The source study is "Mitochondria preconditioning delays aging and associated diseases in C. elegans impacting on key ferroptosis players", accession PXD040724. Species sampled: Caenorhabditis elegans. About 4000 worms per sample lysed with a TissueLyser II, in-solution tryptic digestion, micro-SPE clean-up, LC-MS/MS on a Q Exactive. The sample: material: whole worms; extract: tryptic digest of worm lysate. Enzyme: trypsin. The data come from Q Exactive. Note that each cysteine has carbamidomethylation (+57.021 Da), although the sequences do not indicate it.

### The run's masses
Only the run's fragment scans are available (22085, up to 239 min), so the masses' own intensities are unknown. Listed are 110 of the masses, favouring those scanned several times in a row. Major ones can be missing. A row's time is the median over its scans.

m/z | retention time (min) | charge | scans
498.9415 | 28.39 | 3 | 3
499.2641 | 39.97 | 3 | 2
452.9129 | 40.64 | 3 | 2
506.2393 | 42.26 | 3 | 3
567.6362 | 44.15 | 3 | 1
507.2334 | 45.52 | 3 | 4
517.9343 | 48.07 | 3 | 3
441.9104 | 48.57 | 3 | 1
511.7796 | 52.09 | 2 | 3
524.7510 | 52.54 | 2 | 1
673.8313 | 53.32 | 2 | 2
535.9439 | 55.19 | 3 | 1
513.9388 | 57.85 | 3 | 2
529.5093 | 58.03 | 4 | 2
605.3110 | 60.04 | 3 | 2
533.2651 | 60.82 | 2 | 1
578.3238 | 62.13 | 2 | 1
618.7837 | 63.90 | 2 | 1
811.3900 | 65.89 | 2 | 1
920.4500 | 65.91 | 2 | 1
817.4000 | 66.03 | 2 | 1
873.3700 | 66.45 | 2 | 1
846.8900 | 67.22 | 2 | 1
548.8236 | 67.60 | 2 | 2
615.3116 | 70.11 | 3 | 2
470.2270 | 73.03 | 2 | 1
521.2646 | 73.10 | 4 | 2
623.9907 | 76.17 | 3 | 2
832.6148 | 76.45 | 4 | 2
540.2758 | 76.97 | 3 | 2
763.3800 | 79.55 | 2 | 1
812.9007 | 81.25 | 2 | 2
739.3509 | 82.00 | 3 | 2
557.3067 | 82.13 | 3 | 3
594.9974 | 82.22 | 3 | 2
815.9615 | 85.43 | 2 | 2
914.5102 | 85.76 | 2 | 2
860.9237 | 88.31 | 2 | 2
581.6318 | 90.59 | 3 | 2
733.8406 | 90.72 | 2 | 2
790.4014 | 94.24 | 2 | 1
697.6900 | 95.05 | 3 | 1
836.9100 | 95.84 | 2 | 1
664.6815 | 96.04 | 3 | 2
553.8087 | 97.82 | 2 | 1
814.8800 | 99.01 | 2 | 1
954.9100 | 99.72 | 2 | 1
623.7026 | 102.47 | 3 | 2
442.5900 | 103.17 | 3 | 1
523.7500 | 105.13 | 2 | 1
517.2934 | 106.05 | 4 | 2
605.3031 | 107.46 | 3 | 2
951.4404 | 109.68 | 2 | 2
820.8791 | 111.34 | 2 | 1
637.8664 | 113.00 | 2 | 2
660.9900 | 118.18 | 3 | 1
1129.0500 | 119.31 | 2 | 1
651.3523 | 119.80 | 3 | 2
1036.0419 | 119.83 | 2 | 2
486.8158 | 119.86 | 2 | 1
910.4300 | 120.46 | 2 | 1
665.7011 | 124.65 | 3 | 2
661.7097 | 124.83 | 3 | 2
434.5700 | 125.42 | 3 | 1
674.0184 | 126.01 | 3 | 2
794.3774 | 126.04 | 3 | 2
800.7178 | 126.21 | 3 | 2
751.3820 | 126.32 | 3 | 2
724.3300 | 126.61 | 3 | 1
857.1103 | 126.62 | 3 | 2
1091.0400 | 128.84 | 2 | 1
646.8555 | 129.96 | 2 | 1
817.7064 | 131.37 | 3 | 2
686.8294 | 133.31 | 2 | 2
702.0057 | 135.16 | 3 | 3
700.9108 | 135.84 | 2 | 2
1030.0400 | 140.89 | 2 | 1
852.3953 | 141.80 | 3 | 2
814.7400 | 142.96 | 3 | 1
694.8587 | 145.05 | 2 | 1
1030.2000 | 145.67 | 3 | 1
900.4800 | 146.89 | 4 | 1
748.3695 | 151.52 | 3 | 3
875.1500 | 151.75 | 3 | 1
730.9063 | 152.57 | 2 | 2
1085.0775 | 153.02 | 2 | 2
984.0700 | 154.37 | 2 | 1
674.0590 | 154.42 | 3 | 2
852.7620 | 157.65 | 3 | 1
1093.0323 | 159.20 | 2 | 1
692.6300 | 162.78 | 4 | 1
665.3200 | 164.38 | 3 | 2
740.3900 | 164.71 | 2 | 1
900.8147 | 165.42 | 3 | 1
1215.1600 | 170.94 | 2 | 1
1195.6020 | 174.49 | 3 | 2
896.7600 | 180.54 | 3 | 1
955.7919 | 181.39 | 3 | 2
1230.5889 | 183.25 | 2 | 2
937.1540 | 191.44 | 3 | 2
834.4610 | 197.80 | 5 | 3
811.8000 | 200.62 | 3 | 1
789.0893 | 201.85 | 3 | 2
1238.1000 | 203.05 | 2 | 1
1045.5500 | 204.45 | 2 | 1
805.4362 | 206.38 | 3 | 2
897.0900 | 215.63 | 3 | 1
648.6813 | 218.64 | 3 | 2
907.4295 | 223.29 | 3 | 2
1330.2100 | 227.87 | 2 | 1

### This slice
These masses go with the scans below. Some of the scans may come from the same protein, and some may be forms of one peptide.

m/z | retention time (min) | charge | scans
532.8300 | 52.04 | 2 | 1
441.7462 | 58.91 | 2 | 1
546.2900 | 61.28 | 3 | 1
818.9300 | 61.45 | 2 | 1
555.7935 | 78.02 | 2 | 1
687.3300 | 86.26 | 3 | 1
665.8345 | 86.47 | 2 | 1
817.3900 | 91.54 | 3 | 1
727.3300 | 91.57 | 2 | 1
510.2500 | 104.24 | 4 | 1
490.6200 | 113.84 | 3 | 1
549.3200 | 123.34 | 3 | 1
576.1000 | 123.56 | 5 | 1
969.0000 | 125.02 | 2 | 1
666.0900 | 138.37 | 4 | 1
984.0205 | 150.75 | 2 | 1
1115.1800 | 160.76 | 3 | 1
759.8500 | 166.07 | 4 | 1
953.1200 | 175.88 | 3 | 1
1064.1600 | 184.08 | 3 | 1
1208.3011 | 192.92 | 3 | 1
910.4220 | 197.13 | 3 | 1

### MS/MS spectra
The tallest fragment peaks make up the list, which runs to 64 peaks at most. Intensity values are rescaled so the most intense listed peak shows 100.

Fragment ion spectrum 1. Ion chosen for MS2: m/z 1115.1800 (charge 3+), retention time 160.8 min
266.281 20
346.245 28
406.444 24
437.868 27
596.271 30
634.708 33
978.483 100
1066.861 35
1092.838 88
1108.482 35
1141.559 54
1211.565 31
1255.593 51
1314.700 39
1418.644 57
Possible peptides:
* LTQENPLALDDQACQDLYNYSLECTGLAK: 60%
Source protein: DeHydrogenases, Short chain (dhs-22, Q9XVS9), if the peptide is right
Matched peaks: 978.483 -> y9 | 1141.559 -> y10 | 1255.593 -> y11 | 1418.644 -> y12

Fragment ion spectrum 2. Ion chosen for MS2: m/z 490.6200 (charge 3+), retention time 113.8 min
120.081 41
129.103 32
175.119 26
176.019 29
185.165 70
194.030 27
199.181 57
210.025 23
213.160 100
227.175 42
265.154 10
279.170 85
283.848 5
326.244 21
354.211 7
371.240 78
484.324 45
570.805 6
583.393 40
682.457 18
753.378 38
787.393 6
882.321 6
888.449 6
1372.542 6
Possible peptides:
* EKLTWEVVIPVR isolated at M+1: 90%
Source protein: Ubiquitin carboxyl-terminal hydrolase (usp-4, V6CJY2)
Matched peaks: 175.119 -> y1 | 371.240 -> y3 | 484.324 -> y4 | 583.393 -> y5 | 682.457 -> y6 | 787.393 -> b6 | 354.211 -> y3-NH3

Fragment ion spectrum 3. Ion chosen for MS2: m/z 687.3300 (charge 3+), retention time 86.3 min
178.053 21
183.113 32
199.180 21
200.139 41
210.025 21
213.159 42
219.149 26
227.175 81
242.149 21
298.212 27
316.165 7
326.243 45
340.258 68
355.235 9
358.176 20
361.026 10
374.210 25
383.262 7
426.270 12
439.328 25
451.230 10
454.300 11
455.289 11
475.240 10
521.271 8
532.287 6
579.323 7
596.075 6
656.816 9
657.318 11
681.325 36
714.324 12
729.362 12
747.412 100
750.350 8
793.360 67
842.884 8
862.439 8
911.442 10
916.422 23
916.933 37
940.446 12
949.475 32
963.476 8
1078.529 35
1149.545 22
Possible peptides:
* QVFVSADYAESDPAKFER isolated at M+1: 90%
Matched peaks: 451.230 -> y3 | 579.323 -> y4 | 747.412 -> y6 | 374.210 -> y6++ | 862.439 -> y7 | 949.475 -> y8 | 475.240 -> y8++ | 1078.529 -> y9 | 1149.545 -> y10 | 656.816 -> y11++ | 714.324 -> y12++ | 793.360 -> y14++ | 842.884 -> y15++ | 916.422 -> y16++ | 358.176 -> b3-NH3 | 729.362 -> b7-H2O | 200.139 -> a2 | 681.325 -> precursor-NH3+++ | 657.318 -> y11++ M+1

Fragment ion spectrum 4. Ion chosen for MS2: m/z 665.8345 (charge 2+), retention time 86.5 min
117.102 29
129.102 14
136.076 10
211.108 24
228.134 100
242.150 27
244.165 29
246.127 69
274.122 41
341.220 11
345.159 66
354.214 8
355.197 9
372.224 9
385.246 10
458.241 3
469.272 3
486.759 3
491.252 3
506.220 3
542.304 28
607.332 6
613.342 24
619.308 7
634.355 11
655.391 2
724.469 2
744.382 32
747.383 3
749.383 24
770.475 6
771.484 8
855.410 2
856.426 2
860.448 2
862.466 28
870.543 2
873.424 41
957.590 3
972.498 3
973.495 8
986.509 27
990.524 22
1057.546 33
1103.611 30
Possible peptides:
* CLALEMAPNGVR: 99%
Source protein: DeHydrogenases, Short chain (CELE_Y47G6A.22, Q8MXS8)
Matched peaks: 542.304 -> y5 | 613.342 -> y6 | 744.382 -> y7 | 873.424 -> y8 | 986.509 -> y9 | 1057.546 -> y10 | 274.122 -> b2 | 345.159 -> b3 | 458.241 -> b4 | 855.410 -> y8-H2O | 246.127 -> a2
Probable co-eluting peptide: VQIQIDYVQPK, 2+, precursor 665.87. Ions: 228.134 -> b2 | 244.165 -> y2 | 341.220 -> b3 | 372.224 -> y3 | 634.355 -> y5 | 749.383 -> y6 | 860.448 -> b7 | 862.466 -> y7 | 990.524 -> y8 | 1103.611 -> y9

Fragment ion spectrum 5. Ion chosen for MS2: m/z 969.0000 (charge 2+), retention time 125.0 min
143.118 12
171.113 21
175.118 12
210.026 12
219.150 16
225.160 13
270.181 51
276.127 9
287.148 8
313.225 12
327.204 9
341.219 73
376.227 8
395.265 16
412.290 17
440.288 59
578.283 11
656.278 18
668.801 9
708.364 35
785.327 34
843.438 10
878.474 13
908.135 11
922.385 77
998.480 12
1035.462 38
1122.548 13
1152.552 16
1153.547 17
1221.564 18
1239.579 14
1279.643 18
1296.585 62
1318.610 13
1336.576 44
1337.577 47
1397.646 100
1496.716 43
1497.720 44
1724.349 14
Possible peptides:
* GLVAVVTGSNCGIGFETVR isolated at M+1: 99%
Source protein: DeHydrogenases, Short chain (dhs-22, Q9XVS9)
Matched peaks: 175.118 -> y1 | 708.364 -> y6 | 878.474 -> y8 | 1152.552 -> y10 | 1239.579 -> y11 | 1397.646 -> y13 | 1496.716 -> y14 | 171.113 -> b2 | 270.181 -> b3 | 341.219 -> b4 | 440.288 -> b5 | 1221.564 -> y11-H2O | 143.118 -> a2 | 313.225 -> a4 | 412.290 -> a5 | 1153.547 -> y10 M+1 | 1497.720 -> y14 M+1

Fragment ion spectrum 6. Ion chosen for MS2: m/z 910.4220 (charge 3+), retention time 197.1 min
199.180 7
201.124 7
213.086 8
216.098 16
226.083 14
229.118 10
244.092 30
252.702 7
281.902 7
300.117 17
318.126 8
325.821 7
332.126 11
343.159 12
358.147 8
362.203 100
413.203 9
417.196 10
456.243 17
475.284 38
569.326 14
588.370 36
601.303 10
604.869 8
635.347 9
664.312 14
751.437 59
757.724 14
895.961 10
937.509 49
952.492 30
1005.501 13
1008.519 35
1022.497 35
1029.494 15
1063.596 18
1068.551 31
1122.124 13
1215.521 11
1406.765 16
Possible peptides:
* LLNEVEMAEMEENEMWYLISQK: 90%
Source protein: Ubiquitin carboxyl-terminal hydrolase (usp-4, V6CJY2)
Matched peaks: 362.203 -> y3 | 475.284 -> y4 | 588.370 -> y5 | 751.437 -> y6 | 937.509 -> y7 | 1068.551 -> y8 | 569.326 -> b5 | 1029.494 -> b9 | 199.180 -> a2 | 201.124 -> internal-IS | 216.098 -> internal-SQ | 226.083 -> internal-NE-H2O | 229.118 -> internal-EV | 244.092 -> internal-NE | 318.126 -> internal-MW | 332.126 -> internal-EMA | 343.159 -> internal-NEV | 456.243 -> internal-LNEV

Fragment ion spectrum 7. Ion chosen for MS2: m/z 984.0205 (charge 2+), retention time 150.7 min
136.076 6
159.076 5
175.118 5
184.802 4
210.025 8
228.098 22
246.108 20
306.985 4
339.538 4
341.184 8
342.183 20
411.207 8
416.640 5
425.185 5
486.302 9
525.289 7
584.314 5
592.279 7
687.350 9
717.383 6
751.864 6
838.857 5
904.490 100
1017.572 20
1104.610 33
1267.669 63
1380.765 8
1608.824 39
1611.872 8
Possible peptides:
* SASLPMIYSLPTGYPLTR: 99%
Source protein: Ubiquitin carboxyl-terminal hydrolase (usp-4, V6CJY2)
Matched peaks: 175.118 -> y1 | 486.302 -> y4 | 904.490 -> y8 | 1017.572 -> y9 | 1104.610 -> y10 | 1267.669 -> y11 | 1380.765 -> y12 | 1608.824 -> y14 | 159.076 -> b2 | 246.108 -> b3 | 228.098 -> b3-H2O | 341.184 -> b4-H2O | 342.183 -> internal-LPM | 592.279 -> internal-PMIYS | 136.076 -> immonium Y

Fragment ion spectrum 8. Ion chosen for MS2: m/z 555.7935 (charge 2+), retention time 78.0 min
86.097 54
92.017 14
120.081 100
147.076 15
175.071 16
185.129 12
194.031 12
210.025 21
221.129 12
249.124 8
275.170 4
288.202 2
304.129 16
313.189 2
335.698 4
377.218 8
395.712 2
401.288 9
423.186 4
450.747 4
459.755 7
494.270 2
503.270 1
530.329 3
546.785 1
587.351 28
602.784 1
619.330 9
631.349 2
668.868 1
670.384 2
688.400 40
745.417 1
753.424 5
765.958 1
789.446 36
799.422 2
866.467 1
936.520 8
Possible peptides:
* SSFTTGELLR: 99%
Source protein: DeHydrogenases, Short chain (CELE_Y47G6A.22, Q8MXS8)
Matched peaks: 288.202 -> y2 | 401.288 -> y3 | 530.329 -> y4 | 587.351 -> y5 | 688.400 -> y6 | 789.446 -> y7 | 936.520 -> y8 | 175.071 -> b2 | 423.186 -> b4 | 670.384 -> y6-H2O | 335.698 -> y6-H2O++ | 459.755 -> y8-H2O++ | 503.270 -> y9-H2O++ | 304.129 -> b3-H2O | 147.076 -> a2 | 546.785 -> precursor-H2O++ | 221.129 -> internal-FT-CO | 249.124 -> internal-FT | 86.097 -> immonium L/I | 120.081 -> immonium F

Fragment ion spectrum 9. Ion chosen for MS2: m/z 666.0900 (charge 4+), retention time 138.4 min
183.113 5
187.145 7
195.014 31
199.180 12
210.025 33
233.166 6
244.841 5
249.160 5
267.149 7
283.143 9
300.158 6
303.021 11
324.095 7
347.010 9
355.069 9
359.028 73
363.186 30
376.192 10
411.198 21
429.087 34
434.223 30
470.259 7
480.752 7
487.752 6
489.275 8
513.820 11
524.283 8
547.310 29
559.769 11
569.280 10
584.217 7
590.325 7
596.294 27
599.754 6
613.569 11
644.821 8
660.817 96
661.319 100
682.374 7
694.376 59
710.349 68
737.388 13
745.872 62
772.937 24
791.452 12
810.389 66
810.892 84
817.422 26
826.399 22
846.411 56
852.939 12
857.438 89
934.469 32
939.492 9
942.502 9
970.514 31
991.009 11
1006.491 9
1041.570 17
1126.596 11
Possible peptides:
* TTHALGRPGDANEVAEAIYFLASEK isolated at M+1: 99%
Source protein: DeHydrogenases, Short chain (CELE_Y47G6A.22, Q8MXS8)
Matched peaks: 363.186 -> y3 | 434.223 -> y4 | 547.310 -> y5 | 694.376 -> y6 | 857.438 -> y7 | 970.514 -> y8 | 1041.570 -> y9 | 411.198 -> b4 | 524.283 -> b5 | 1006.491 -> b10 | 596.294 -> b12++ | 660.817 -> b13++ | 710.349 -> b14++ | 745.872 -> b15++ | 810.389 -> b16++ | 817.422 -> b8-NH3 | 661.319 -> b13++ M+1 | 810.892 -> b16++ M+1

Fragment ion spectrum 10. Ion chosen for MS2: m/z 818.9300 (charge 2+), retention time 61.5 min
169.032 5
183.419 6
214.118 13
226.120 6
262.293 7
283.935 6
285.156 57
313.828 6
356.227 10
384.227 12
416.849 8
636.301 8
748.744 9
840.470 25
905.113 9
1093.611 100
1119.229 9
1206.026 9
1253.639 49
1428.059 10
Possible peptides:
* VNAVCPGVTVTNLHR: 90%
Source protein: DeHydrogenases, Short chain (CELE_Y47G6A.22, Q8MXS8)
Matched peaks: 840.470 -> y7 | 1093.611 -> y10 | 1253.639 -> y11 | 214.118 -> b2 | 285.156 -> b3 | 384.227 -> b4 | 356.227 -> a4

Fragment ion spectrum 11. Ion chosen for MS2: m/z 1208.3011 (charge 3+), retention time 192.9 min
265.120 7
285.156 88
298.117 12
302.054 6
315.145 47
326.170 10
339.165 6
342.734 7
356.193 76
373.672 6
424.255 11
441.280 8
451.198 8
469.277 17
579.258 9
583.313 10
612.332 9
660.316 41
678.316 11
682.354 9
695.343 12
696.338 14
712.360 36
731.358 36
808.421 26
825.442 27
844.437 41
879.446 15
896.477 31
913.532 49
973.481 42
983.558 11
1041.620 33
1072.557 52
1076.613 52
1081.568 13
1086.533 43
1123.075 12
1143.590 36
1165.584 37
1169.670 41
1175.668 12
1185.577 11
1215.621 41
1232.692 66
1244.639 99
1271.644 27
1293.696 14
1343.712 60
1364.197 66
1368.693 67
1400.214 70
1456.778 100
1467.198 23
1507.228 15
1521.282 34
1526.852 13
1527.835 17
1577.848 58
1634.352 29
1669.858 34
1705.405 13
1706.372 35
Possible peptides:
* NVAALNELAGQIVSAGSDKNDVLVTAVELASEEAPK: 99%
Source protein: DeHydrogenases, Short chain (CELE_Y47G6A.22, Q8MXS8)
Matched peaks: 660.316 -> y6 | 731.358 -> y7 | 844.437 -> y8 | 973.481 -> y9 | 1072.557 -> y10 | 1143.590 -> y11 | 1244.639 -> y12 | 1343.712 -> y13 | 1456.778 -> y14 | 1165.584 -> y23++ | 1271.644 -> y25++ | 1364.197 -> y27++ | 1634.352 -> y32++ | 1669.858 -> y33++ | 1705.405 -> y34++ | 285.156 -> b3 | 356.193 -> b4 | 469.277 -> b5 | 583.313 -> b6 | 712.360 -> b7 | 825.442 -> b8 | 896.477 -> b9 | 1081.568 -> b11 | 1293.696 -> b13 | 339.165 -> b4-NH3 | 695.343 -> b7-NH3 | 808.421 -> b8-NH3 | 879.446 -> b9-NH3 | 1577.848 -> b17-H2O | 441.280 -> a5

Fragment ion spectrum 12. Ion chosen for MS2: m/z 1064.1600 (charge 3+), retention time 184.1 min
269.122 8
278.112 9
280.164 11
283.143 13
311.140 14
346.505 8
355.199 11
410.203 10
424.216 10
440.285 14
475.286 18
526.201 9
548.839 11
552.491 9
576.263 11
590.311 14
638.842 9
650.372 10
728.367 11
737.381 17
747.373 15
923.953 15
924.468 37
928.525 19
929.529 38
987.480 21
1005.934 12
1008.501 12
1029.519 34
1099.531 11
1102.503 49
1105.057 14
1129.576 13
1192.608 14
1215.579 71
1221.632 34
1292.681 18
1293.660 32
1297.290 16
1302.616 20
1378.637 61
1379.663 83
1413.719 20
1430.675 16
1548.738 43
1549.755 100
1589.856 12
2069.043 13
Possible peptides:
* FYVMNGENYELIDTAQSIDSYFDTVQK: 90%
Source protein: Ubiquitin carboxyl-terminal hydrolase (usp-4, V6CJY2)
Matched peaks: 475.286 -> y4 | 590.311 -> y5 | 737.381 -> y6 | 987.480 -> y8 | 1102.503 -> y9 | 1215.579 -> y10 | 1302.616 -> y11 | 1430.675 -> y12 | 311.140 -> b2 | 410.203 -> b3 | 283.143 -> a2

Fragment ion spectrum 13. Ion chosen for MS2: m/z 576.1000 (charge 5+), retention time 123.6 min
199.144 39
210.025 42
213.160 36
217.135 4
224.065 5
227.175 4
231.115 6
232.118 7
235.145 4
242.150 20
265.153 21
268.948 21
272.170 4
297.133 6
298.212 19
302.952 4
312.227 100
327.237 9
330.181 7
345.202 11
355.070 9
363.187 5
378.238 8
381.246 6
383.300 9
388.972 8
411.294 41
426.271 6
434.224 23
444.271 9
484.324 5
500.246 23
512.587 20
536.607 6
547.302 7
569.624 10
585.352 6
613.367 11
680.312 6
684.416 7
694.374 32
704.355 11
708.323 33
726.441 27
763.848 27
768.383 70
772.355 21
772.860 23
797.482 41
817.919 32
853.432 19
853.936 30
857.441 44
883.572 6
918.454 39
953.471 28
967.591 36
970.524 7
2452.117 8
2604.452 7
Possible peptides:
* SKTTHALGRPGDANEVAEAIYFLASEK isolated at M+1: 90%
Source protein: DeHydrogenases, Short chain (CELE_Y47G6A.22, Q8MXS8)
Matched peaks: 363.187 -> y3 | 434.224 -> y4 | 547.302 -> y5 | 694.374 -> y6 | 857.441 -> y7 | 970.524 -> y8 | 768.383 -> b15++ | 512.587 -> b15+++ | 817.919 -> b16++ | 853.432 -> b17++ | 953.471 -> b19++ | 265.153 -> y5-H2O++ | 242.150 -> internal-ALG | 853.936 -> b17++ M+1

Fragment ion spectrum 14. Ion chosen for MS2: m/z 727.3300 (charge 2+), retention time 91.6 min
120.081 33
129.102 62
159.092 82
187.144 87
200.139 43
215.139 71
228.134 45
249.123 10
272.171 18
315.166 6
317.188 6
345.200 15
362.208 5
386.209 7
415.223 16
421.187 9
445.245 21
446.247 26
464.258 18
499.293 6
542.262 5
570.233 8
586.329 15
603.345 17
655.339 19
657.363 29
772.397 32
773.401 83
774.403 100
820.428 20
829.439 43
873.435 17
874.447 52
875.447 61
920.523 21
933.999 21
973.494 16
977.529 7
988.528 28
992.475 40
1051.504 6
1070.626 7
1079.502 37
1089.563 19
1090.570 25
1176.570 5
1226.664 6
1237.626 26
Possible peptides:
* GMWSGDYASINPR: 99%
Source protein: Ubiquitin carboxyl-terminal hydrolase (usp-4, V6CJY2)
Matched peaks: 272.171 -> y2 | 386.209 -> y3 | 499.293 -> y4 | 586.329 -> y5 | 657.363 -> y6 | 820.428 -> y7 | 992.475 -> y9 | 1079.502 -> y10 | 159.092 -> immonium W

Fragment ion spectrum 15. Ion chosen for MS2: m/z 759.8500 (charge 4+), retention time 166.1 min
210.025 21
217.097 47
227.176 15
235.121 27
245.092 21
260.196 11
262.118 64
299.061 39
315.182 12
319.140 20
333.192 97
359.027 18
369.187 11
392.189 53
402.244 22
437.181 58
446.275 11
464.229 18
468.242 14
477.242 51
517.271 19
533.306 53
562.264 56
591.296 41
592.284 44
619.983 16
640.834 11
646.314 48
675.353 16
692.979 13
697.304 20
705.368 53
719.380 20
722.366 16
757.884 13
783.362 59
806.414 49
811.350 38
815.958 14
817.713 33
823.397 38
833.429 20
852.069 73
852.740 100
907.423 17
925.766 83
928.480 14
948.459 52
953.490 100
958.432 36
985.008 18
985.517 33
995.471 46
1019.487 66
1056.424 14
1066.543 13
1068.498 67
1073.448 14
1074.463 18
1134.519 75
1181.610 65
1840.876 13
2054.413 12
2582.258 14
Possible peptides:
* FNGYSQQDAHELMAYVLDGLHEDLNR isolated at M+1: 65%
* FNGYSQQ[Deamidated]DAHELMAYVLDGLHEDLNR: 20%
* FNGYSQ[Deamidated]QDAHELMAYVLDGLHEDLNR: 10%
Source protein: Ubiquitin carboxyl-terminal hydrolase (usp-4, V6CJY2)
Matched peaks for the leading candidate: 402.244 -> y3 | 517.271 -> y4 | 646.314 -> y5 | 783.362 -> y6 | 392.189 -> y6++ | 953.490 -> y8 | 477.242 -> y8++ | 1068.498 -> y9 | 1181.610 -> y10 | 591.296 -> y10++ | 640.834 -> y11++ | 722.366 -> y12++ | 757.884 -> y13++ | 823.397 -> y14++ | 852.069 -> y22+++ | 262.118 -> b2 | 319.140 -> b3 | 697.304 -> b6 | 468.242 -> y8-H2O++ | 245.092 -> b2-NH3

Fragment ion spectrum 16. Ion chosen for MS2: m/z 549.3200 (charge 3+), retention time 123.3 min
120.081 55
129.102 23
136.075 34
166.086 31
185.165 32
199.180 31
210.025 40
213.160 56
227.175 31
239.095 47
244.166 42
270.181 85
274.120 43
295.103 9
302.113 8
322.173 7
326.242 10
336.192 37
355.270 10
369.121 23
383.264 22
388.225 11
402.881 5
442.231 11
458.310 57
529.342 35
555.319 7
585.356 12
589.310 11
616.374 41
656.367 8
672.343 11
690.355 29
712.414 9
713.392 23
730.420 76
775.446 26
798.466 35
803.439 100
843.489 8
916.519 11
Possible peptides:
* FGRIDTLINSAGILR: 99%
Source protein: DeHydrogenases, Short chain (CELE_Y47G6A.22, Q8MXS8)
Matched peaks: 458.310 -> y4 | 529.342 -> y5 | 616.374 -> y6 | 730.420 -> y7 | 843.489 -> y8 | 589.310 -> b5 | 690.355 -> b6 | 803.439 -> b7 | 916.519 -> b8 | 712.414 -> y7-H2O | 713.392 -> y7-NH3 | 672.343 -> b6-H2O | 775.446 -> a7 | 120.081 -> immonium F

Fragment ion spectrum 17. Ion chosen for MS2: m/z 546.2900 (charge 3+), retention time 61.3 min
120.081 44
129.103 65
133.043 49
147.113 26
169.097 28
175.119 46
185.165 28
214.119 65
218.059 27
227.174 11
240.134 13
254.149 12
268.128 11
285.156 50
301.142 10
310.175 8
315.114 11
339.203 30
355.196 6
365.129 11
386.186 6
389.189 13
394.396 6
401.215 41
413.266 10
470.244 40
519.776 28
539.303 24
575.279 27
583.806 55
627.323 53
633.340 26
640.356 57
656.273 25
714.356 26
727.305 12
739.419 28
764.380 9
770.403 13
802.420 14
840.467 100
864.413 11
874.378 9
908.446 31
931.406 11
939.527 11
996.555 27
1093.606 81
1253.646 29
The same neutral mass as scan 10, at another charge and at about the same time. Recurring here: scan 10's b2, b3, y7, y10 and y11.
Possible peptides:
* VNAVCPGVTVTNLHR: 99%
Source protein: DeHydrogenases, Short chain (CELE_Y47G6A.22, Q8MXS8)
Matched peaks: 175.119 -> y1 | 539.303 -> y4 | 640.356 -> y5 | 739.419 -> y6 | 840.467 -> y7 | 939.527 -> y8 | 996.555 -> y9 | 1093.606 -> y10 | 1253.646 -> y11 | 627.323 -> y11++ | 214.119 -> b2 | 285.156 -> b3 | 268.128 -> b3-NH3 | 254.149 -> internal-PGV | 315.114 -> internal-CPG | 355.196 -> internal-PGVT | 133.043 -> immonium C(cam)

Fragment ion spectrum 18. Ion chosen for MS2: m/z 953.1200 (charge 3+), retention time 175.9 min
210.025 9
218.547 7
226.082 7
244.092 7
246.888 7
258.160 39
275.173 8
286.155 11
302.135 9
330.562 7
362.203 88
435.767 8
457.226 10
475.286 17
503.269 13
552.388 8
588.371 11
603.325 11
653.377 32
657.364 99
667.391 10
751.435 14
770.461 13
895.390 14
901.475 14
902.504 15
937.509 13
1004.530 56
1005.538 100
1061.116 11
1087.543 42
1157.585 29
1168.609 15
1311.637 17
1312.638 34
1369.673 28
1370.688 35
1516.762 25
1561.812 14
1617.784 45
Relative to scan 6, the neutral mass is about 128.09 Da heavier. Shared peaks include that scan's y3, y4, y5, y6 and y7. Moved by the same mass: that scan's b9 to 1157.585 (b10 here).
Possible peptides:
* KLLNEVEMAEMEENEMWYLISQK: 90%
Source protein: Ubiquitin carboxyl-terminal hydrolase (usp-4, V6CJY2)
Matched peaks: 275.173 -> y2 | 362.203 -> y3 | 475.286 -> y4 | 588.371 -> y5 | 751.435 -> y6 | 937.509 -> y7 | 1311.637 -> y10 | 1157.585 -> b10

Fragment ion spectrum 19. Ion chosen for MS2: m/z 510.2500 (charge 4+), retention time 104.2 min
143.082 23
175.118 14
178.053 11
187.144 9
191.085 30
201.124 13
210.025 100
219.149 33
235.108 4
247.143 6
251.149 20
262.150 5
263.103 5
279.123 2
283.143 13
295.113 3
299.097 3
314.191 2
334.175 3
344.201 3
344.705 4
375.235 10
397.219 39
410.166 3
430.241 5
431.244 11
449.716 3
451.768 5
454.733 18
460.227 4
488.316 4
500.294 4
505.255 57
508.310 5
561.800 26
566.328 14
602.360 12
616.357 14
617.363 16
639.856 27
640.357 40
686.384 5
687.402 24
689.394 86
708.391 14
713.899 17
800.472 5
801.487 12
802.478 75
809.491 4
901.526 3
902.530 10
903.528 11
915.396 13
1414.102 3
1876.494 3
Possible peptides:
* LHFIECDLTDFESVRR isolated at M+1: 90%
Source protein: DeHydrogenases, Short chain (dhs-22, Q9XVS9)
Matched peaks: 175.118 -> y1 | 397.219 -> y6++ | 454.733 -> y7++ | 505.255 -> y8++ | 561.800 -> y9++ | 251.149 -> b2 | 915.396 -> b7 | 314.191 -> y2-NH3 | 500.294 -> y4-NH3

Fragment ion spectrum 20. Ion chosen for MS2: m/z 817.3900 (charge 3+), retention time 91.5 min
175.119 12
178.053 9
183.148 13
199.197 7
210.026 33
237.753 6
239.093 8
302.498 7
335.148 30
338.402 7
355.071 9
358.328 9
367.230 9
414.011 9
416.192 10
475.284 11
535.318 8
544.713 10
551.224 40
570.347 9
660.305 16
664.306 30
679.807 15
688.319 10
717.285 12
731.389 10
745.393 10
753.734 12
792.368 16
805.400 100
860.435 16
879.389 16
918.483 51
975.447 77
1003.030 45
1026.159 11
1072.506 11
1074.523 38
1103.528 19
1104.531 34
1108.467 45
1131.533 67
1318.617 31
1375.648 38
Possible peptides:
* AVRDGFVDDVGPIDNSQISECR isolated at M+1: 99%
Source protein: Ubiquitin carboxyl-terminal hydrolase (usp-4, V6CJY2)
Matched peaks: 175.119 -> y1 | 335.148 -> y2 | 551.224 -> y4 | 664.306 -> y5 | 792.368 -> y6 | 879.389 -> y7 | 1108.467 -> y9 | 1318.617 -> y11 | 1375.648 -> y12 | 688.319 -> y12++ | 745.393 -> b7 | 860.435 -> b8 | 975.447 -> b9 | 1074.523 -> b10 | 1131.533 -> b11 | 679.807 -> y12-NH3++

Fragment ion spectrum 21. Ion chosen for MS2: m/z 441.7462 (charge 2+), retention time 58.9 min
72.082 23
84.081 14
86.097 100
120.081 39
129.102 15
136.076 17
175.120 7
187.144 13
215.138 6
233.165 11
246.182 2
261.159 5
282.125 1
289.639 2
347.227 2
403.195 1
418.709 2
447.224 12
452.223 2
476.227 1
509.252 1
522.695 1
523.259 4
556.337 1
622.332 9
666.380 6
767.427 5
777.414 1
Possible peptides:
* LFVAYNR: 95%
Source protein: Ubiquitin carboxyl-terminal hydrolase (usp-4, V6CJY2)
Matched peaks: 175.120 -> y1 | 452.223 -> y3 | 523.259 -> y4 | 622.332 -> y5 | 261.159 -> b2 | 233.165 -> a2 | 72.082 -> immonium V | 86.097 -> immonium L/I | 120.081 -> immonium F | 136.076 -> immonium Y

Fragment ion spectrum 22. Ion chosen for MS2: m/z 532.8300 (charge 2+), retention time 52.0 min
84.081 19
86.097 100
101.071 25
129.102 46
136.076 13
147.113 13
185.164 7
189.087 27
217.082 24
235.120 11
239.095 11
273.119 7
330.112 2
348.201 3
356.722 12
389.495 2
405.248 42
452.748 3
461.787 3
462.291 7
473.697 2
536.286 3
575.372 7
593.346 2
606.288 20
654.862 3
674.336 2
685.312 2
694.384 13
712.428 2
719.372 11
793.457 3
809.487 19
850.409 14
Possible peptides:
* AALPHIITTK: 99%
Source protein: DeHydrogenases, Short chain (CELE_Y47G6A.22, Q8MXS8)
Matched peaks: 147.113 -> y1 | 462.291 -> y4 | 575.372 -> y5 | 712.428 -> y6 | 356.722 -> y6++ | 809.487 -> y7 | 405.248 -> y7++ | 461.787 -> y8++ | 129.102 -> y1-H2O | 235.120 -> internal-PH | 348.201 -> internal-LPH | 84.081 -> immonium K-NH3 | 86.097 -> immonium L/I

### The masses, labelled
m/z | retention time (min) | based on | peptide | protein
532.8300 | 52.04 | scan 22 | AALPHIITTK | DeHydrogenases, Short chain (Q8MXS8)
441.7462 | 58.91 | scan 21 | LFVAYNR | usp-4
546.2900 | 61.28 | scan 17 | VNAVCPGVTVTNLHR | DeHydrogenases, Short chain (Q8MXS8)
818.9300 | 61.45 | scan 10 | VNAVCPGVTVTNLHR | DeHydrogenases, Short chain (Q8MXS8)
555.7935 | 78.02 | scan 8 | SSFTTGELLR | DeHydrogenases, Short chain (Q8MXS8)
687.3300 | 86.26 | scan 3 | QVFVSADYAESDPAKFER isolated at M+1 | -
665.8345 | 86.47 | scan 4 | CLALEMAPNGVR | DeHydrogenases, Short chain (Q8MXS8)
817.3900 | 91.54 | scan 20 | AVRDGFVDDVGPIDNSQISECR isolated at M+1 | usp-4
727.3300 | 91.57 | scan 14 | GMWSGDYASINPR | usp-4
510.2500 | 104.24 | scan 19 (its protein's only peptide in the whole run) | LHFIECDLTDFESVRR isolated at M+1 | dhs-22 (rests on one peptide)
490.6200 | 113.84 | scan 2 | EKLTWEVVIPVR isolated at M+1 | usp-4
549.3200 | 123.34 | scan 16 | FGRIDTLINSAGILR | DeHydrogenases, Short chain (Q8MXS8)
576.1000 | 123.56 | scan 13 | SKTTHALGRPGDANEVAEAIYFLASEK isolated at M+1 | DeHydrogenases, Short chain (Q8MXS8)
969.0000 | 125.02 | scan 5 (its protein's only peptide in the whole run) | GLVAVVTGSNCGIGFETVR isolated at M+1 | dhs-22 (rests on one peptide)
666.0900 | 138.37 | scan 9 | TTHALGRPGDANEVAEAIYFLASEK isolated at M+1 | DeHydrogenases, Short chain (Q8MXS8)
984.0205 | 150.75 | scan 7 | SASLPMIYSLPTGYPLTR | usp-4
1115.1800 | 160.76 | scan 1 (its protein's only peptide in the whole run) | LTQENPLALDDQACQDLYNYSLECTGLAK (uncertain) | dhs-22, if the peptide is right (rests on one peptide)
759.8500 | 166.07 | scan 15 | FNGYSQQDAHELMAYVLDGLHEDLNR isolated at M+1 (uncertain) | usp-4
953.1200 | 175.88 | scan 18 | KLLNEVEMAEMEENEMWYLISQK | usp-4
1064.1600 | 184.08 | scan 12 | FYVMNGENYELIDTAQSIDSYFDTVQK | usp-4
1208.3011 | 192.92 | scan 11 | NVAALNELAGQIVSAGSDKNDVLVTAVELASEEAPK | DeHydrogenases, Short chain (Q8MXS8)
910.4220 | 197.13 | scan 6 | LLNEVEMAEMEENEMWYLISQK | usp-4

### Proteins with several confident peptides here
- Scans 2, 6, 7, 12, 14, 15, 18, 20 and 21: 9 peptides of Ubiquitin carboxyl-terminal hydrolase (usp-4, V6CJY2). These scans cover residues 35-57, 65-86, 190-216, 414-426, 439-464, 632-638, 644-661 and 838-849 of its 980 residues.
- Scans 4, 8, 9, 10, 11, 13, 16, 17 and 22: 8 peptides of DeHydrogenases, Short chain (CELE_Y47G6A.22, Q8MXS8). These scans cover residues 34-69, 79-93, 122-131, 165-191 and 207-243 of its 254 residues.
- Scans 5 and 19: 2 peptides of DeHydrogenases, Short chain (dhs-22, Q9XVS9). These scans cover residues 46-64 and 100-115 of its 333 residues. Scan 1 may belong here too.